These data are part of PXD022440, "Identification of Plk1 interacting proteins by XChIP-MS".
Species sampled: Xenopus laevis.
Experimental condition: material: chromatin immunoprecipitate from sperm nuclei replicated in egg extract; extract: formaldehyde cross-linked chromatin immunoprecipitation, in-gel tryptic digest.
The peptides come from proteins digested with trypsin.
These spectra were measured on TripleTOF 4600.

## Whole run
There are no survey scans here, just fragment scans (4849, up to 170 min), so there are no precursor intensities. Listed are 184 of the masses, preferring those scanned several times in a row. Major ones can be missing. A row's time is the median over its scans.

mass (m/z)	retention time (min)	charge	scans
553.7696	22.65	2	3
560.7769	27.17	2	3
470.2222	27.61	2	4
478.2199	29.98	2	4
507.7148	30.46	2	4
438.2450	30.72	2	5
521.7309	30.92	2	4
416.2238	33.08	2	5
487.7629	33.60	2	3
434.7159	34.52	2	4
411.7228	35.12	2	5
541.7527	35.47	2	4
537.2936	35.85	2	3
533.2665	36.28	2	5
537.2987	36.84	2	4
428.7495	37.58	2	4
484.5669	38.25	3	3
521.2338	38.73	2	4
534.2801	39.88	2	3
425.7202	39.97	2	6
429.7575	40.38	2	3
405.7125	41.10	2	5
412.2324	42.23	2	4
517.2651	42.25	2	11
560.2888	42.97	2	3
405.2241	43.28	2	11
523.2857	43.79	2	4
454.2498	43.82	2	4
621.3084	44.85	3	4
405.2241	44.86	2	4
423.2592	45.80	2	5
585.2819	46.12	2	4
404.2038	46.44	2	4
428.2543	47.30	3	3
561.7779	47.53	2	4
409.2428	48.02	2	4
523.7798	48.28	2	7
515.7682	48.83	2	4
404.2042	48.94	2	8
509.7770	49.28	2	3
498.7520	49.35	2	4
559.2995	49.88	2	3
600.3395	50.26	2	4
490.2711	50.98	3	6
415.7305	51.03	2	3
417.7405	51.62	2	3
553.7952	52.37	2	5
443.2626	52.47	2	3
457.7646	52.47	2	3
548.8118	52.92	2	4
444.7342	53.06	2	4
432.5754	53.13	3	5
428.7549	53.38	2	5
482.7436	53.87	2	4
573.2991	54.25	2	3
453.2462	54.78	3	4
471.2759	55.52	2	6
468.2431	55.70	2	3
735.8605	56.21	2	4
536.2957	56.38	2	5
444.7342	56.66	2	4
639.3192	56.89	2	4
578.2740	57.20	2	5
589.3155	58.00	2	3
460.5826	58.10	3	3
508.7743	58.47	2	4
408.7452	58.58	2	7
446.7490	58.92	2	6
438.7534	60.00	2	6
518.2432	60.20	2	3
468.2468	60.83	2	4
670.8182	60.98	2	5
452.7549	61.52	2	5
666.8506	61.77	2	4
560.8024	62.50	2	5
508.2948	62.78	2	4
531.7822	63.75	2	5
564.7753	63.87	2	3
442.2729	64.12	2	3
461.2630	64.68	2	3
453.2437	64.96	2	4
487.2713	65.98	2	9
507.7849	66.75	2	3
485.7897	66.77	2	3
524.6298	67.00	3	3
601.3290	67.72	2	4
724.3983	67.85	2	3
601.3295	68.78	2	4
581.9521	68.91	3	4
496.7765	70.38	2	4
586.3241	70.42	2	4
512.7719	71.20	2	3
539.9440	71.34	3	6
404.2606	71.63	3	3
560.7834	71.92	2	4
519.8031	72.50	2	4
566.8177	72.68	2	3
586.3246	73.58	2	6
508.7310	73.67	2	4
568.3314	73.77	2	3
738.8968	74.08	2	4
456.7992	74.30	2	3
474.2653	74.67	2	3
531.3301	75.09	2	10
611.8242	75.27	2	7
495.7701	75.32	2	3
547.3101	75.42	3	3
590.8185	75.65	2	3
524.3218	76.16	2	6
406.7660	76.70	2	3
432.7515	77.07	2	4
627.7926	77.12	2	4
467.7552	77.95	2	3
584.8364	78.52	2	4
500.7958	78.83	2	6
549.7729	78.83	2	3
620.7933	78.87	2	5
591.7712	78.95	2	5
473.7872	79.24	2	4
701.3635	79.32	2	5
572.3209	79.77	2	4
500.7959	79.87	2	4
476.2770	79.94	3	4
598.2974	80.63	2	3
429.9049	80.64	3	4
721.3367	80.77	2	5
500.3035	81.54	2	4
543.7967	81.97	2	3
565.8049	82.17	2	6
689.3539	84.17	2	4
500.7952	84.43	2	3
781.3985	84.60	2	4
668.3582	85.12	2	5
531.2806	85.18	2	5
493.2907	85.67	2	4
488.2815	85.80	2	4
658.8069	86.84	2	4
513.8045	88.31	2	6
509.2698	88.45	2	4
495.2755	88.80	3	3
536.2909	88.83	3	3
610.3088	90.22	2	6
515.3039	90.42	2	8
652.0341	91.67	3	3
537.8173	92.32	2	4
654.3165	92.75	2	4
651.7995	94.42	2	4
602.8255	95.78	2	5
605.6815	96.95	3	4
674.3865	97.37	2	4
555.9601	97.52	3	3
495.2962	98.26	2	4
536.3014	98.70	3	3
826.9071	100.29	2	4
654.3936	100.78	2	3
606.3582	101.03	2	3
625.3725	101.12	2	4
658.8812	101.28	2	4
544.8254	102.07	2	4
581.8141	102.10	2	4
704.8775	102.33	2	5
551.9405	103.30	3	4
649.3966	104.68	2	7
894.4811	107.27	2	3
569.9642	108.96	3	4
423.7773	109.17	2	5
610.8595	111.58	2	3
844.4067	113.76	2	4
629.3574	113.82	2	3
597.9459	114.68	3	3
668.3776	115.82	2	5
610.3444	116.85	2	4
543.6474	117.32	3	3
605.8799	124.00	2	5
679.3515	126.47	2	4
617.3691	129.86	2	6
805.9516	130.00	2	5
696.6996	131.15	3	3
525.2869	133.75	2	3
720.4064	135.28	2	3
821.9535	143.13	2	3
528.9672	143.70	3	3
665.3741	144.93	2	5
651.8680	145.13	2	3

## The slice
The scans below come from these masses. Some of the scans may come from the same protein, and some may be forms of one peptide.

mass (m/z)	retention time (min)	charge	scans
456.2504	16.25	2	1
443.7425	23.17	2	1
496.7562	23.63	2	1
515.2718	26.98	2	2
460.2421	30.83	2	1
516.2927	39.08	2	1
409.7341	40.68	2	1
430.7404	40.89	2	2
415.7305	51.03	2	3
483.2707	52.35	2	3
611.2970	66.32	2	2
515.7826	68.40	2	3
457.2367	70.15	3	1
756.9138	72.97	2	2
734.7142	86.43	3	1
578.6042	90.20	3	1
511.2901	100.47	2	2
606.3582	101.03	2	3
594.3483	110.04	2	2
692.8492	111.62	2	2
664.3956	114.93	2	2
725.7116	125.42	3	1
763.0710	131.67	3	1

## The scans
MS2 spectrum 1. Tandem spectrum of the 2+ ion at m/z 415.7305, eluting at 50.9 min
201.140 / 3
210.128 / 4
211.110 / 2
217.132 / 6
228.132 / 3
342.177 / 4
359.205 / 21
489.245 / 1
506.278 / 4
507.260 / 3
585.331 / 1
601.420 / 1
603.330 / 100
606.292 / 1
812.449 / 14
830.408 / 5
Peptide matches:
#1 QVPFPSR (confidence 0.90)
Ion assignments: 211.110: b2-NH3; 228.132: b2; 342.177: y3-NH3; 359.205: y3; 489.245: y4-NH3; 506.278: y4; 603.330: y5

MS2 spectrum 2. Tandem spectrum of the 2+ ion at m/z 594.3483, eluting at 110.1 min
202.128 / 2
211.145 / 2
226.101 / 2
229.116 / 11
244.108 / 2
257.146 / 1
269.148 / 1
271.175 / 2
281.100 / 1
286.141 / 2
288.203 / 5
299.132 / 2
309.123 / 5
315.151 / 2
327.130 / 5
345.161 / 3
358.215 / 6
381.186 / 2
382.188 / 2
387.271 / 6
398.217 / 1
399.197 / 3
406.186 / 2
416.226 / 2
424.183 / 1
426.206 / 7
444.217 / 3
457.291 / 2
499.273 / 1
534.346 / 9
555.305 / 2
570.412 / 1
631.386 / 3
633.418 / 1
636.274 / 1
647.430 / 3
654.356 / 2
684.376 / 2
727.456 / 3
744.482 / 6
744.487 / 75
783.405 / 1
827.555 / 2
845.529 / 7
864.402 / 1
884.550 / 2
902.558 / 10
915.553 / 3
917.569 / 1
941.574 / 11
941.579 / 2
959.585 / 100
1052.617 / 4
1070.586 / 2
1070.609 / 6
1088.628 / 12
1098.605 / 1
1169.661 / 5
Peptide matches:
#1 VEGGTPLFVLR (confidence 0.99)
Ion assignments: 211.145: internal PL; 229.116: b2; 271.175: y2-NH3; 286.141: b3; 288.203: y2; 358.215: internal PLF; 387.271: y3; 426.206: b5-H2O; 444.217: b5; 534.346: y4; 647.430: y5; 654.356: b7; 727.456: y6-NH3; 744.482: y6; 783.405: b8-H2O; 845.529: y7; 884.550: y8-H2O; 902.558: y8; 941.574: y9-H2O; 959.585: y9; 1070.609: y10-H2O; 1088.628: y10

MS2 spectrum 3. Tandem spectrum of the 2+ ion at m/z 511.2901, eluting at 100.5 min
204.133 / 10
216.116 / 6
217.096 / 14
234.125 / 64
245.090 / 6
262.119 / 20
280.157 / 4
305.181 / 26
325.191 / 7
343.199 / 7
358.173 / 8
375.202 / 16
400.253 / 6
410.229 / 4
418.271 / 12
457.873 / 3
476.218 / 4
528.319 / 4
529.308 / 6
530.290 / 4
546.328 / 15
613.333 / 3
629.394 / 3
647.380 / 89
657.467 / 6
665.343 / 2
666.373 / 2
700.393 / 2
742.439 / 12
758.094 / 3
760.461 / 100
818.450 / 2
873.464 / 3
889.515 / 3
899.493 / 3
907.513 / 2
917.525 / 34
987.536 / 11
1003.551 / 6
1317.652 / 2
Peptide matches:
#1 NFLTQLTGK (confidence 0.99)
Ion assignments: 204.133: y2; 234.125: a2; 245.090: b2-NH3; 262.119: b2; 305.181: y3; 343.199: internal LTQ; 358.173: b3-NH3; 375.202: b3; 400.253: y4-H2O; 418.271: y4; 528.319: y5-H2O; 529.308: y5-NH3; 546.328: y5; 647.380: y6; 742.439: y7-H2O; 760.461: y7; 818.450: b7; 889.515: y8-H2O; 907.513: y8

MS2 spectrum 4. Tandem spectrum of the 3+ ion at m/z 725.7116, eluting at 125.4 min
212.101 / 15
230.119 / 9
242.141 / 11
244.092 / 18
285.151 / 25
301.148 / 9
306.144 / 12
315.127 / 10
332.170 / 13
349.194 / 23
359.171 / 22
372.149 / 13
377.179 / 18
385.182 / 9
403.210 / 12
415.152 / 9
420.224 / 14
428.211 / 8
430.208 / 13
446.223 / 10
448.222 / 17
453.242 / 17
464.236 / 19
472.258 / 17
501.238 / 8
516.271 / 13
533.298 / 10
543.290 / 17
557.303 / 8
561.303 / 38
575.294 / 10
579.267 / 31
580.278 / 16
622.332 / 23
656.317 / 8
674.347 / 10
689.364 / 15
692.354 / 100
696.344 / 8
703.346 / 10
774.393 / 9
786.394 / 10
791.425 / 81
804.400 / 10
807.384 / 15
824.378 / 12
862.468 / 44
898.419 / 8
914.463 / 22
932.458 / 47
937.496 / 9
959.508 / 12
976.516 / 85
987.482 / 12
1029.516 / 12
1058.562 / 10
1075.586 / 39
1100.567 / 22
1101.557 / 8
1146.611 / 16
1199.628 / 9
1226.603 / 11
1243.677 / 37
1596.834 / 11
Peptide matches:
#1 ASAFALQDQPAVNAVIDDTTK (confidence 0.99)
Ion assignments: 212.101: b3-H2O; 230.119: b3; 359.171: b4-H2O; 377.179: b4; 430.208: b5-H2O; 446.223: y4-H2O; 448.222: b5; 464.236: y4; 543.290: b6-H2O; 561.303: b6; 579.267: y5; 622.332: y12++; 674.347: y6-H2O; 689.364: b7; 692.354: y6; 774.393: y7-NH3; 786.394: b8-H2O; 791.425: y7; 804.400: b8; 862.468: y8; 914.463: b9-H2O; 932.458: b9; 976.516: y9; 1029.516: b10; 1058.562: y10-NH3; 1075.586: y10; 1100.567: b11; 1146.611: y11; 1199.628: b12; 1226.603: y12-NH3; 1243.677: y12; 1596.834: b16

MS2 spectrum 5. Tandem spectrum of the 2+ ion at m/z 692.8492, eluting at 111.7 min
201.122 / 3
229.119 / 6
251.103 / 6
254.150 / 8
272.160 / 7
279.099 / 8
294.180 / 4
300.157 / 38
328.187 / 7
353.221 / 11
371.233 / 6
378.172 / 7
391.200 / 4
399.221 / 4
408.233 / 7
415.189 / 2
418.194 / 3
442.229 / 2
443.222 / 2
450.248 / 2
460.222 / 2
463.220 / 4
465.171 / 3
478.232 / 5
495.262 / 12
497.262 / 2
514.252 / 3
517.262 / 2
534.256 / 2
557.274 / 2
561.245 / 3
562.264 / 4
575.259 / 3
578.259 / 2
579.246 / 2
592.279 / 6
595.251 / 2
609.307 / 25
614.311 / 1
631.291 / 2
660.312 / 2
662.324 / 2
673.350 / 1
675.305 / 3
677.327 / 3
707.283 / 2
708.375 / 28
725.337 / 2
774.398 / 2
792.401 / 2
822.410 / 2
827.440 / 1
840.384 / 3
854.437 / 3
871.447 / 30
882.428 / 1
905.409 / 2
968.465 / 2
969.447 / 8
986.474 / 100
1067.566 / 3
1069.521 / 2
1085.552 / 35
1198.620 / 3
Peptide matches:
#1 ADLVDYVNSNFK (confidence 0.99)
Ion assignments: 229.119: internal DL; 251.103: internal DY-CO; 272.160: a3; 279.099: internal DY; 294.180: y2; 300.157: b3; 371.233: a4; 378.172: internal VDY; 391.200: y3-NH3; 399.221: b4; 408.233: y3; 478.232: y4-NH3; 495.262: y4; 514.252: b5; 534.256: y9-H2O++; 592.279: y5-NH3; 609.307: y5; 677.327: b6; 708.375: y6; 871.447: y7; 968.465: y8-H2O; 969.447: y8-NH3; 986.474: y8; 1085.552: y9; 1198.620: y10

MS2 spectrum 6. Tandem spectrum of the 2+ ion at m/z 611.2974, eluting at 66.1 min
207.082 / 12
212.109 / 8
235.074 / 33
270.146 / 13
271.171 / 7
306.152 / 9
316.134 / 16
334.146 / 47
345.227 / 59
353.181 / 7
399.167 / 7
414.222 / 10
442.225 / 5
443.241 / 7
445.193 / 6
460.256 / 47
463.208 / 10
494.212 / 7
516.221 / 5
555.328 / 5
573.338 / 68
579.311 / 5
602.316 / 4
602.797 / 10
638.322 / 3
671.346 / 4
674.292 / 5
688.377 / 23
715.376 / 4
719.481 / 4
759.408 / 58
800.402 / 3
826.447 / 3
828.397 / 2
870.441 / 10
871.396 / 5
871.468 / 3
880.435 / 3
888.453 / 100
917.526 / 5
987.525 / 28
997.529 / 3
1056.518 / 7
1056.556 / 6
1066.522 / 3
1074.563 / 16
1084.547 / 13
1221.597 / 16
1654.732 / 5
Peptide matches: no reliable match

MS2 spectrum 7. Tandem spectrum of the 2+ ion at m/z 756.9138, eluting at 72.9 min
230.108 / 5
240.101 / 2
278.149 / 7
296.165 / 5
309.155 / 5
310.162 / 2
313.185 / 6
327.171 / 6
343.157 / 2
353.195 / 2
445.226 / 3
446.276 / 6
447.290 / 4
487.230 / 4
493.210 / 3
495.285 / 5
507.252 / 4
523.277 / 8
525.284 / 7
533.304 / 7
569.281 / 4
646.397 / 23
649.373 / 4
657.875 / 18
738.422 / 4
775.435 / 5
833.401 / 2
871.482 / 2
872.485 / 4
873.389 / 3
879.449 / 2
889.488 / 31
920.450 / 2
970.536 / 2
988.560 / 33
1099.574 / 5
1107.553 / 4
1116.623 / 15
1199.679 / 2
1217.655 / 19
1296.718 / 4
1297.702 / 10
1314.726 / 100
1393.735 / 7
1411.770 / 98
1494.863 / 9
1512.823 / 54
Peptide matches:
#1 TPPTQVNEISGTIR (confidence 0.99)
Ion assignments: 278.149: b3-H2O; 296.165: b3; 327.171: internal PTQ; 446.276: y4; 507.252: b5-H2O; 525.284: b5; 533.304: y5; 646.397: y6; 657.875: y12++; 775.435: y7; 871.482: y8-H2O; 889.488: y8; 970.536: y9-H2O; 988.560: y9; 1099.574: y10-NH3; 1107.553: b11-NH3; 1116.623: y10; 1217.655: y11; 1296.718: y12-H2O; 1297.702: y12-NH3; 1314.726: y12; 1393.735: y13-H2O; 1411.770: y13; 1512.823: parent

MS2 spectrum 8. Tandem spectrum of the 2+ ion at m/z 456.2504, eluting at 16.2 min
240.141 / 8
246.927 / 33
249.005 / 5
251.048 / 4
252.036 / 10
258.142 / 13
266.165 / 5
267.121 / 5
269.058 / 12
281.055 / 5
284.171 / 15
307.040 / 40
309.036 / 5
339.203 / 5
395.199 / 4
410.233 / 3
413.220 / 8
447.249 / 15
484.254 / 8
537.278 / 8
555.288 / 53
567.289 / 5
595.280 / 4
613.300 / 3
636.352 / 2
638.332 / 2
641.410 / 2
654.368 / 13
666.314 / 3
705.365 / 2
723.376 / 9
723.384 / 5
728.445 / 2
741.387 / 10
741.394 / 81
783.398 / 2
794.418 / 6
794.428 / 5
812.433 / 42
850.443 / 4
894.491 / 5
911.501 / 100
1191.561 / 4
Peptide matches:
#1 VASVAAEHK (confidence 0.99)
Ion assignments: 258.142: b3; 284.171: y2; 339.203: b4-H2O; 395.199: y3-H2O; 410.233: b5-H2O; 413.220: y3; 447.249: parent-H2O++; 484.254: y4; 537.278: y5-H2O; 555.288: y5; 636.352: y6-H2O; 654.368: y6; 723.376: y7-H2O; 741.387: y7; 794.418: y8-H2O; 812.433: y8; 911.501: parent

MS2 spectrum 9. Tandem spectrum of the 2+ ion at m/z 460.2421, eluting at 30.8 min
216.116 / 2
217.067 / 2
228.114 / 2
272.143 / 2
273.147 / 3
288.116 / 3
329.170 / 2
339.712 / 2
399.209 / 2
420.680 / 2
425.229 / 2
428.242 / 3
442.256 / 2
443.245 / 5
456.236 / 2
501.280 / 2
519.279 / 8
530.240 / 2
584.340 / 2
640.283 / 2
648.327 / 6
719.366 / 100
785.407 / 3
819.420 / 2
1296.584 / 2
Peptide matches:
#1 TVAESLGDK (confidence 0.90)
Ion assignments: 288.116: internal AES; 519.279: y5; 648.327: y6; 719.366: y7

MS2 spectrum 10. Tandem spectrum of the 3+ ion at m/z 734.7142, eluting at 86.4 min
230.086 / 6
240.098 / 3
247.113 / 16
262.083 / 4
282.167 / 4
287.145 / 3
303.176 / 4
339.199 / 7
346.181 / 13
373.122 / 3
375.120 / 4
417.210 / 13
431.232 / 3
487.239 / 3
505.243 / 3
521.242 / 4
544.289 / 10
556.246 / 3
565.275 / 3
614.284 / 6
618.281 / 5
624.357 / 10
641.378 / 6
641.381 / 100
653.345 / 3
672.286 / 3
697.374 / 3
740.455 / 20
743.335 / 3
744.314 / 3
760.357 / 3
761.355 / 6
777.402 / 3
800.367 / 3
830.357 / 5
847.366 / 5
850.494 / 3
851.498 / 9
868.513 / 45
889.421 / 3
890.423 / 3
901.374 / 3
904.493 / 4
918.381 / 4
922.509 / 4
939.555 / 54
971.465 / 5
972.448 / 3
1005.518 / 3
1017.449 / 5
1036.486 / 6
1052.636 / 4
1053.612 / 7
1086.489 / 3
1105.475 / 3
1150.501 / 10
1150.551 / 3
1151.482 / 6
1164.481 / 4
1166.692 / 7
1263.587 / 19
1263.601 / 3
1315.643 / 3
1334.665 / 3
Peptide matches:
#1 VM[Oxidation]VASQEQM[Oxidation]NLAQVPLQQR (confidence 0.99)
Ion assignments: 247.113: b2; 303.176: y2; 346.181: b3; 417.210: b4; 431.232: y3; 624.357: y5-NH3; 641.378: y5; 740.455: y6; 743.335: b7-H2O; 744.314: b7-NH3; 761.355: b7; 777.402: y13-NH3++; 851.498: y7-NH3; 868.513: y7; 889.421: b8; 890.423: b8 M+1; 922.509: y8-NH3; 939.555: y8; 1052.636: y9; 1150.501: b10; 1166.692: y10; 1263.587: b11

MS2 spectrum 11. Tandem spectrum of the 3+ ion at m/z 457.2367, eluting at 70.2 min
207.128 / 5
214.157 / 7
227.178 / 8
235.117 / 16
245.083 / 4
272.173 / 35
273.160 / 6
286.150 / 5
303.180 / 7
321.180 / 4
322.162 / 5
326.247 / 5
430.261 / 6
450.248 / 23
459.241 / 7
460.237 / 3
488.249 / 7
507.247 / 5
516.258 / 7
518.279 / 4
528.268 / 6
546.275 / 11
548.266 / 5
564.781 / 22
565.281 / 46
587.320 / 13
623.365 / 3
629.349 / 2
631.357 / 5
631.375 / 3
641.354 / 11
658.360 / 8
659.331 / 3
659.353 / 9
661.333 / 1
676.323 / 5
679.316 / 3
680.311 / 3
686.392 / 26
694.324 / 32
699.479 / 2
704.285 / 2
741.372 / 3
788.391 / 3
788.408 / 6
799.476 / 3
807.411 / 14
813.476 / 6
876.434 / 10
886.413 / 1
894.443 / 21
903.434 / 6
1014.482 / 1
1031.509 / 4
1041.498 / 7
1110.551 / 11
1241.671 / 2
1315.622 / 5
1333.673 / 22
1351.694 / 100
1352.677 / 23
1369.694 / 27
Peptide matches:
#1 QLPHSLEDFQR (confidence 0.99)
Ion assignments: 214.157: a2; 286.150: y2-NH3; 303.180: y2; 450.248: y3; 459.241: b4-NH3; 507.247: y8-H2O++; 516.258: y8++; 546.275: b5-NH3; 564.781: y9++; 565.281: y4; 659.353: b6-NH3; 676.323: y5-H2O; 679.316: internal PHSLED; 694.324: y5; 788.391: b7-NH3; 807.411: y6; 876.434: y7-H2O; 894.443: y7; 903.434: b8-NH3; 1014.482: y8-NH3; 1031.509: y8; 1110.551: y9-H2O; 1369.694: parent
Likely co-fragmented peptide: LLVVTDPR (2+), giving 227.178: b2; 326.247: b3; 488.249: y4; 587.320: y5; 686.392: y6; 799.476: y7

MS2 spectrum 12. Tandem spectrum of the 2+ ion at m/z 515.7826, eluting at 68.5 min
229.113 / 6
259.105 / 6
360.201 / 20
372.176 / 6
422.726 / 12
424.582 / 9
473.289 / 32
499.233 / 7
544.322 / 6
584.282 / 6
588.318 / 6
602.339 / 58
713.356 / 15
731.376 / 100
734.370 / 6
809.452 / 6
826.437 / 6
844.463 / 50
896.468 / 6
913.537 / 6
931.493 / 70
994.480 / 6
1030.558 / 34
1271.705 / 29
Peptide matches:
#1 VSLEELNAR (confidence 0.99)
Ion assignments: 360.201: y3; 473.289: y4; 602.339: y5; 713.356: y6-H2O; 731.376: y6; 826.437: y7-H2O; 844.463: y7; 931.493: y8; 1030.558: parent

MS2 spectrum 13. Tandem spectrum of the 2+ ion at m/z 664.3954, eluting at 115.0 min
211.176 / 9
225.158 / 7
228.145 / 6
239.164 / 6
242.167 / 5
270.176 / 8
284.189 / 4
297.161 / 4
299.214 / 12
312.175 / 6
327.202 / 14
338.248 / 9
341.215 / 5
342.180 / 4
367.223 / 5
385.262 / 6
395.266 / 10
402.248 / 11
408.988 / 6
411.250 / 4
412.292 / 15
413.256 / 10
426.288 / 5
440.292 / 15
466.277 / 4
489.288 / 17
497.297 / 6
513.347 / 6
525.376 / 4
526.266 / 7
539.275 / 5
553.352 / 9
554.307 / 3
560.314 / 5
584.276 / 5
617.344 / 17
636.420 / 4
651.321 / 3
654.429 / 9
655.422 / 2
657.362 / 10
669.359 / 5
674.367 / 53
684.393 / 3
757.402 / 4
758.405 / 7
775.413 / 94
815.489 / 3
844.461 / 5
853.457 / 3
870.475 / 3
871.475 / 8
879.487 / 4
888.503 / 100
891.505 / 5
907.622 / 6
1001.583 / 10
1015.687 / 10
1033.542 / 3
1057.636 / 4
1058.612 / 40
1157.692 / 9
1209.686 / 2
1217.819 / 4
Peptide matches:
#1 GLVGIITGGASGLGR (confidence 0.99)
Ion assignments: 327.202: b4; 402.248: y4; 440.292: b5; 489.288: y5; 560.314: y6; 617.344: y7; 636.420: b7-H2O; 654.429: b7; 674.367: y8; 757.402: y9-H2O; 775.413: y9; 870.475: y10-H2O; 871.475: y10-NH3; 888.503: y10; 1001.583: y11; 1058.612: y12; 1157.692: y13

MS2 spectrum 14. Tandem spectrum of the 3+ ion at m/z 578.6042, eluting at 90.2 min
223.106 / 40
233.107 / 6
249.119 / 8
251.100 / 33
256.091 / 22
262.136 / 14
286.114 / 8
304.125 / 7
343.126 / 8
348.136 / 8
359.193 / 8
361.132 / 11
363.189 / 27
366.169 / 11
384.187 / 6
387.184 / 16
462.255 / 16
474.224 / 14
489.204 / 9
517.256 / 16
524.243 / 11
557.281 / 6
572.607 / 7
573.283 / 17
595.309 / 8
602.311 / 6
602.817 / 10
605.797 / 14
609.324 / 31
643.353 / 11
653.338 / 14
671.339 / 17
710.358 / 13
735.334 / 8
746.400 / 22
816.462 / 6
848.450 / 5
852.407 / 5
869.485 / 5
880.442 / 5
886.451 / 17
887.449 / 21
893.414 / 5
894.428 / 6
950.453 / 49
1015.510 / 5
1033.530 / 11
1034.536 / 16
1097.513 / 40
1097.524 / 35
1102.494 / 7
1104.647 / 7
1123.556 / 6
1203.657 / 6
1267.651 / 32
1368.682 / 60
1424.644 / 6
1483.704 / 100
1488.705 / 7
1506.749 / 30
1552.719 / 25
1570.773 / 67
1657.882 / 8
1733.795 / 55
Peptide matches:
#1 YSDTGLFGM[Oxidation]HFVTDK (confidence 0.99)
Ion assignments: 223.106: a2; 251.100: b2; 262.136: y2; 361.132: internal SDTG; 363.189: y3; 387.184: internal DTGL; 462.255: y4; 524.243: y14+++; 605.797: y10++; 609.324: y5; 893.414: y7; 950.453: y8; 1097.513: y9; 1368.682: y12; 1483.704: y13; 1552.719: y14-H2O

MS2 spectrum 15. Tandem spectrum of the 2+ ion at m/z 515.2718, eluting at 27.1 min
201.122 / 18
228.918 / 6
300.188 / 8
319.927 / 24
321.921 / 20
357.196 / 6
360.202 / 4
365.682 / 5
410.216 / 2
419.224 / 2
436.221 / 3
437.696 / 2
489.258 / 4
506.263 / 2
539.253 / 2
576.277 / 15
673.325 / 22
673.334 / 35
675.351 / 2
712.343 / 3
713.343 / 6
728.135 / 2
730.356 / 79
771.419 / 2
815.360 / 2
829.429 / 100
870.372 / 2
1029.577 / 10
Peptide matches:
#1 TVVGPSENAR (confidence 0.99)
Ion assignments: 201.122: b2; 300.188: b3; 360.202: y3; 365.682: y7++; 506.263: parent-H2O++; 576.277: y5; 673.325: y6; 712.343: y7-H2O; 730.356: y7; 829.429: y8

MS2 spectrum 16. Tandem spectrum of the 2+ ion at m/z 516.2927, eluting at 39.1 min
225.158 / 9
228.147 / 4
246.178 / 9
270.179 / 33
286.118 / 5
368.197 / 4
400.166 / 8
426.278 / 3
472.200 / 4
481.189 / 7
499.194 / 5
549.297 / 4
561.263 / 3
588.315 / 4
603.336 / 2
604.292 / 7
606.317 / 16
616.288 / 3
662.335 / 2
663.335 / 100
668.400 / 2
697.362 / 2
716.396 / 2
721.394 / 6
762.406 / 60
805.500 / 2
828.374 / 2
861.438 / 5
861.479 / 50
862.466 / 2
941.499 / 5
Peptide matches:
#1 AVVVGGSTDVK (confidence 0.99)
Ion assignments: 246.178: y2; 270.179: b3; 426.278: b5; 549.297: y5; 588.315: y6-H2O; 606.317: y6; 663.335: y7; 762.406: y8; 861.479: y9

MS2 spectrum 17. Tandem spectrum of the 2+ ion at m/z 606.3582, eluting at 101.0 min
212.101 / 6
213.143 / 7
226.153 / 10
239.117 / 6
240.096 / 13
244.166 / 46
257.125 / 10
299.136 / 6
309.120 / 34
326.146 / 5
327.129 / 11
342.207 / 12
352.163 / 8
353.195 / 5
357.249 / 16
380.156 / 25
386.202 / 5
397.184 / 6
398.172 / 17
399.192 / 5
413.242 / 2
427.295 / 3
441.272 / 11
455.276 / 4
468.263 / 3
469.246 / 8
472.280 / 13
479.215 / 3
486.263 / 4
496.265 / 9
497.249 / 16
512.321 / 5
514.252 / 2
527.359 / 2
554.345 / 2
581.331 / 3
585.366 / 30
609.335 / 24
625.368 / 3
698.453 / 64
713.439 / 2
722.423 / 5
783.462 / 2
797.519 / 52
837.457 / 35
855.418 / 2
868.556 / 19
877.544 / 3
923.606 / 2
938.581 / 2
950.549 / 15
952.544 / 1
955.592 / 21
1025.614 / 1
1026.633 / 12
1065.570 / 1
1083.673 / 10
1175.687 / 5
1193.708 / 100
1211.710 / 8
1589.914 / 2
Peptide matches:
#1 QGASAVILDLPK (confidence 0.99)
Ion assignments: 239.117: b3-H2O; 240.096: b3-NH3; 244.166: y2; 257.125: b3; 326.146: b4-H2O; 327.129: b4-NH3; 342.207: internal ILD; 357.249: y3; 397.184: b5-H2O; 398.172: b5-NH3; 441.272: internal VILD; 472.280: y4; 514.252: b6; 585.366: y5; 609.335: b7-H2O; 698.453: y6; 722.423: b8-H2O; 797.519: y7; 837.457: b9-H2O; 868.556: y8; 938.581: y9-NH3; 950.549: b10-H2O; 955.592: y9; 1026.633: y10; 1211.710: parent

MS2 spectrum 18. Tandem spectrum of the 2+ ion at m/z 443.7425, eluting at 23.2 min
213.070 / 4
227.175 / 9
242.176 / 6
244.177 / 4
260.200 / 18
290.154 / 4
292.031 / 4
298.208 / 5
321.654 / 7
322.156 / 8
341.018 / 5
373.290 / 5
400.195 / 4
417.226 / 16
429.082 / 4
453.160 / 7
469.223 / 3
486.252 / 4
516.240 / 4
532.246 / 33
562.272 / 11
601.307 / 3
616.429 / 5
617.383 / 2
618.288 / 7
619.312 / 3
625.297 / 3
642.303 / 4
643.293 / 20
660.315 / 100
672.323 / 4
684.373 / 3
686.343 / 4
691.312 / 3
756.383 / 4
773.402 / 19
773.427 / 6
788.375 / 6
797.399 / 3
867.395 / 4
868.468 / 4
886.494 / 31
Peptide matches:
#1 LLQDQNR (confidence 0.95)
Ion assignments: 227.175: b2; 321.654: y5-H2O++; 400.195: y3-NH3; 417.226: y3; 642.303: y5-H2O; 643.293: y5-NH3; 660.315: y5; 756.383: y6-NH3; 773.402: y6

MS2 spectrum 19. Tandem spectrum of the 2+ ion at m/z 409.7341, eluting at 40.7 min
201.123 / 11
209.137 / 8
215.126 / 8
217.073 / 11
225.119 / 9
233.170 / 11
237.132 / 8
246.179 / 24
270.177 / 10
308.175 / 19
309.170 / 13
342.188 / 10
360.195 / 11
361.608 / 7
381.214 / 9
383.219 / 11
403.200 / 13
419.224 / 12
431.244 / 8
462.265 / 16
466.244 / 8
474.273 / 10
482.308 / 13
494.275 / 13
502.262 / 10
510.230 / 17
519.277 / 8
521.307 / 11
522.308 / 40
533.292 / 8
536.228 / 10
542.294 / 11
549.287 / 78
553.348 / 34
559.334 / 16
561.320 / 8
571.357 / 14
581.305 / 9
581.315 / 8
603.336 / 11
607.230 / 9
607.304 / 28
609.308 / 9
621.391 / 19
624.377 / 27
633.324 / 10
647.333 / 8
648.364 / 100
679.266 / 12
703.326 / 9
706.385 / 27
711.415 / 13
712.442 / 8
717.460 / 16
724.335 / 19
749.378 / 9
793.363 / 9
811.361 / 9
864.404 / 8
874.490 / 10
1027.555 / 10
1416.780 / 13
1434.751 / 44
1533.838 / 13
Peptide matches:
#1 GLVSTDVK (confidence 0.25)
Ion assignments: 246.179: y2; 270.177: b3; 549.287: y5; 648.364: y6

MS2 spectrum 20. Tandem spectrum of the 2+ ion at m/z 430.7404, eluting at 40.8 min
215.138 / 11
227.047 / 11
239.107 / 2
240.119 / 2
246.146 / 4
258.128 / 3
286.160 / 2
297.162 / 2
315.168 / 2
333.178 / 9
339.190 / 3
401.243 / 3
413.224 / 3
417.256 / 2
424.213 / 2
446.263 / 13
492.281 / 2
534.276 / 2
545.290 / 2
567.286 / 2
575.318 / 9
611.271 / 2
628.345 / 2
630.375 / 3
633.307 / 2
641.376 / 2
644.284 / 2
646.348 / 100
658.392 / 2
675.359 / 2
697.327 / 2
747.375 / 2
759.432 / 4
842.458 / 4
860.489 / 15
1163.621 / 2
Peptide matches:
#1 TIAELGEK (confidence 0.95)
Ion assignments: 215.138: b2; 315.168: y3-H2O; 333.178: y3; 446.263: y4; 646.348: y6; 759.432: y7

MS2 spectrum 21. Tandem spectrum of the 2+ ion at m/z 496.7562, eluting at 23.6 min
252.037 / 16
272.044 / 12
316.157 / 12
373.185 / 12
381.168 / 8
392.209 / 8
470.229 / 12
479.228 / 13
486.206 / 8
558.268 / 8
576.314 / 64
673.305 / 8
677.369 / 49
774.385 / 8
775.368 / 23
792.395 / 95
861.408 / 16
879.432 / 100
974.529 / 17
Peptide matches:
#1 LSDTSVQSR (confidence 0.95)
Ion assignments: 316.157: b3; 373.185: y3-NH3; 576.314: y5; 677.369: y6; 774.385: y7-H2O; 775.368: y7-NH3; 792.395: y7; 861.408: y8-H2O; 879.432: y8

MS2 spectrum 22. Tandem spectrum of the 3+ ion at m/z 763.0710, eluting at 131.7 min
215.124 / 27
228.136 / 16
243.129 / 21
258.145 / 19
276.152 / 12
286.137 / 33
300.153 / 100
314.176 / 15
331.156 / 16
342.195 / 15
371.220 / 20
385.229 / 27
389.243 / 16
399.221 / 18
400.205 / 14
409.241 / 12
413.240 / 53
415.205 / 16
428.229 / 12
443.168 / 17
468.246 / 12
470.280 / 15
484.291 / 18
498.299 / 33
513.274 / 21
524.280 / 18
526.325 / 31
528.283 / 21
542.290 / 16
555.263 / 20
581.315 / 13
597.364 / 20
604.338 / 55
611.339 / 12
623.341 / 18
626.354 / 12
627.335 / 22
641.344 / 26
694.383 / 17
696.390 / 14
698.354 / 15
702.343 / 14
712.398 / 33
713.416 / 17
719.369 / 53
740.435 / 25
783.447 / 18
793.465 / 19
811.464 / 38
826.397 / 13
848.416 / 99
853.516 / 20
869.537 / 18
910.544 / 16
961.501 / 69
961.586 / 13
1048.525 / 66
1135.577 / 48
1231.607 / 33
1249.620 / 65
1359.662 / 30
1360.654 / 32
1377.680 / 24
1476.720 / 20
Peptide matches:
#1 AVEILADVVQNSSLEDSQIEK (confidence 0.99)
Ion assignments: 228.136: internal VQ; 258.145: y2-H2O; 276.152: y2; 300.153: b3; 314.176: internal DVV; 389.243: y3; 413.240: b4; 526.325: b5; 597.364: b6; 604.338: y5; 694.383: b7-H2O; 702.343: y6-NH3; 712.398: b7; 719.369: y6; 793.465: b8-H2O; 811.464: b8; 848.416: y7; 910.544: b9; 961.501: y8; 1048.525: y9; 1135.577: b11-NH3; 1231.607: y11-H2O; 1249.620: y11; 1359.662: y12-H2O; 1360.654: y12-NH3; 1377.680: y12; 1476.720: y13

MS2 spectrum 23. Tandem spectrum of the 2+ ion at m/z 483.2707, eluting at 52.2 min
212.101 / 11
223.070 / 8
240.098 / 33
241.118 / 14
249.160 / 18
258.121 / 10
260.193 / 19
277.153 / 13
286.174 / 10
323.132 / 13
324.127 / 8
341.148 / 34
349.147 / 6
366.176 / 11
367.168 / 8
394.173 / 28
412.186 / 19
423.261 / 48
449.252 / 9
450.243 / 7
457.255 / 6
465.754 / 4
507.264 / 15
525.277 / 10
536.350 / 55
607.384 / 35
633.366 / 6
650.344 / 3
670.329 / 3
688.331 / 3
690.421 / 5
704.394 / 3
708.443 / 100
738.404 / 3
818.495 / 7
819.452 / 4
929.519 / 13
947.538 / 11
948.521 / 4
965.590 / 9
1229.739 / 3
Peptide matches:
#1 EQTAIYIK (confidence 0.99)
Ion assignments: 240.098: b2-H2O; 260.193: y2; 341.148: b3-H2O; 412.186: b4-H2O; 423.261: y3; 525.277: b5-H2O; 536.350: y4; 607.384: y5; 688.331: b6-H2O; 690.421: y6-H2O; 708.443: y6; 819.452: y7-NH3

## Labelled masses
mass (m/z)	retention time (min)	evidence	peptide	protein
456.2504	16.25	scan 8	VASVAAEHK	Cytochrome b-c1 complex subunit 1, mitochondrial (A0A974D564)
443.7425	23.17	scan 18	LLQDQNR	habp4.S
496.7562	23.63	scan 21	LSDTSVQSR	chid1
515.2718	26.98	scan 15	TVVGPSENAR	Cytochrome b-c1 complex subunit 1, mitochondrial (A0A974D564)
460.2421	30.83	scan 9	TVAESLGDK	a variant or close relative of hsd17b10.L
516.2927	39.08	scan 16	AVVVGGSTDVK	habp4.S
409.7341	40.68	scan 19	GLVSTDVK (only a guess)	chid1, if the peptide is right
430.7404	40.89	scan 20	TIAELGEK	dlst.L
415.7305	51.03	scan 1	QVPFPSR	hsd17b10.L
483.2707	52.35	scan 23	EQTAIYIK	Cytochrome b-c1 complex subunit 1, mitochondrial (A0A974D564)
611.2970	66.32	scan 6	unknown	-
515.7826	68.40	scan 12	VSLEELNAR	Cytochrome b-c1 complex subunit 1, mitochondrial (A0A974D564)
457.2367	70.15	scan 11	QLPHSLEDFQR	hsd17b10.L
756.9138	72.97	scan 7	TPPTQVNEISGTIR	Large ribosomal subunit protein mL49 (A0A974D459)
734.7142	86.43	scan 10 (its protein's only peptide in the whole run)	VM[Oxidation]VASQEQM[Oxidation]NLAQVPLQQR	ndufb7.L (rests on one peptide)
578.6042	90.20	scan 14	YSDTGLFGM[Oxidation]HFVTDK	Cytochrome b-c1 complex subunit 1, mitochondrial (A0A974D564)
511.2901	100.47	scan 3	NFLTQLTGK	Large ribosomal subunit protein mL49 (A0A974D459)
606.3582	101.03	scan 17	QGASAVILDLPK	hsd17b10.L
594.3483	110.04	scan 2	VEGGTPLFVLR	dlst.L
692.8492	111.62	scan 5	ADLVDYVNSNFK	Cytochrome b-c1 complex subunit 1, mitochondrial (A0A974D564)
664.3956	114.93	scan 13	GLVGIITGGASGLGR	a variant or close relative of hsd17b10.L
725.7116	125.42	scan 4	ASAFALQDQPAVNAVIDDTTK	dlst.L
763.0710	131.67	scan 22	AVEILADVVQNSSLEDSQIEK	Cytochrome b-c1 complex subunit 1, mitochondrial (A0A974D564)

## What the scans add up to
- Scans 1, 9, 11, 13 and 17: 5 peptides of 3-hydroxyacyl-CoA dehydrogenase type-2 (hsd17b10.L, Q6DCM8) or of its close relatives.
- Scans 2, 4 and 20: 3 peptides of Dihydrolipoyllysine-residue succinyltransferase component of 2-oxoglutarate dehydrogenase complex, mitochondrial (dlst.L, A0A8J0TJJ4). These scans cover residues 133-143, 287-307 and 346-353 of its 453 residues.
- Scans 3 and 7: 2 peptides of Large ribosomal subunit protein mL49 (XELAEV_18022114mg, A0A974D459). These scans cover residues 125-147 of its 165 residues.
- Scans 5, 8, 12, 14, 15, 22 and 23: 7 peptides of Cytochrome b-c1 complex subunit 1, mitochondrial (XELAEV_18024007mg, A0A974D564). These scans cover residues 171-178, 187-207, 244-253, 258-269, 372-380, 392-406 and 468-476 of its 524 residues.
- Scans 16 and 18: 2 peptides of Intracellular hyaluronan-binding protein 4.S (habp4.S, Q6NRY1). These scans cover residues 81-91 and 268-274 of its 379 residues.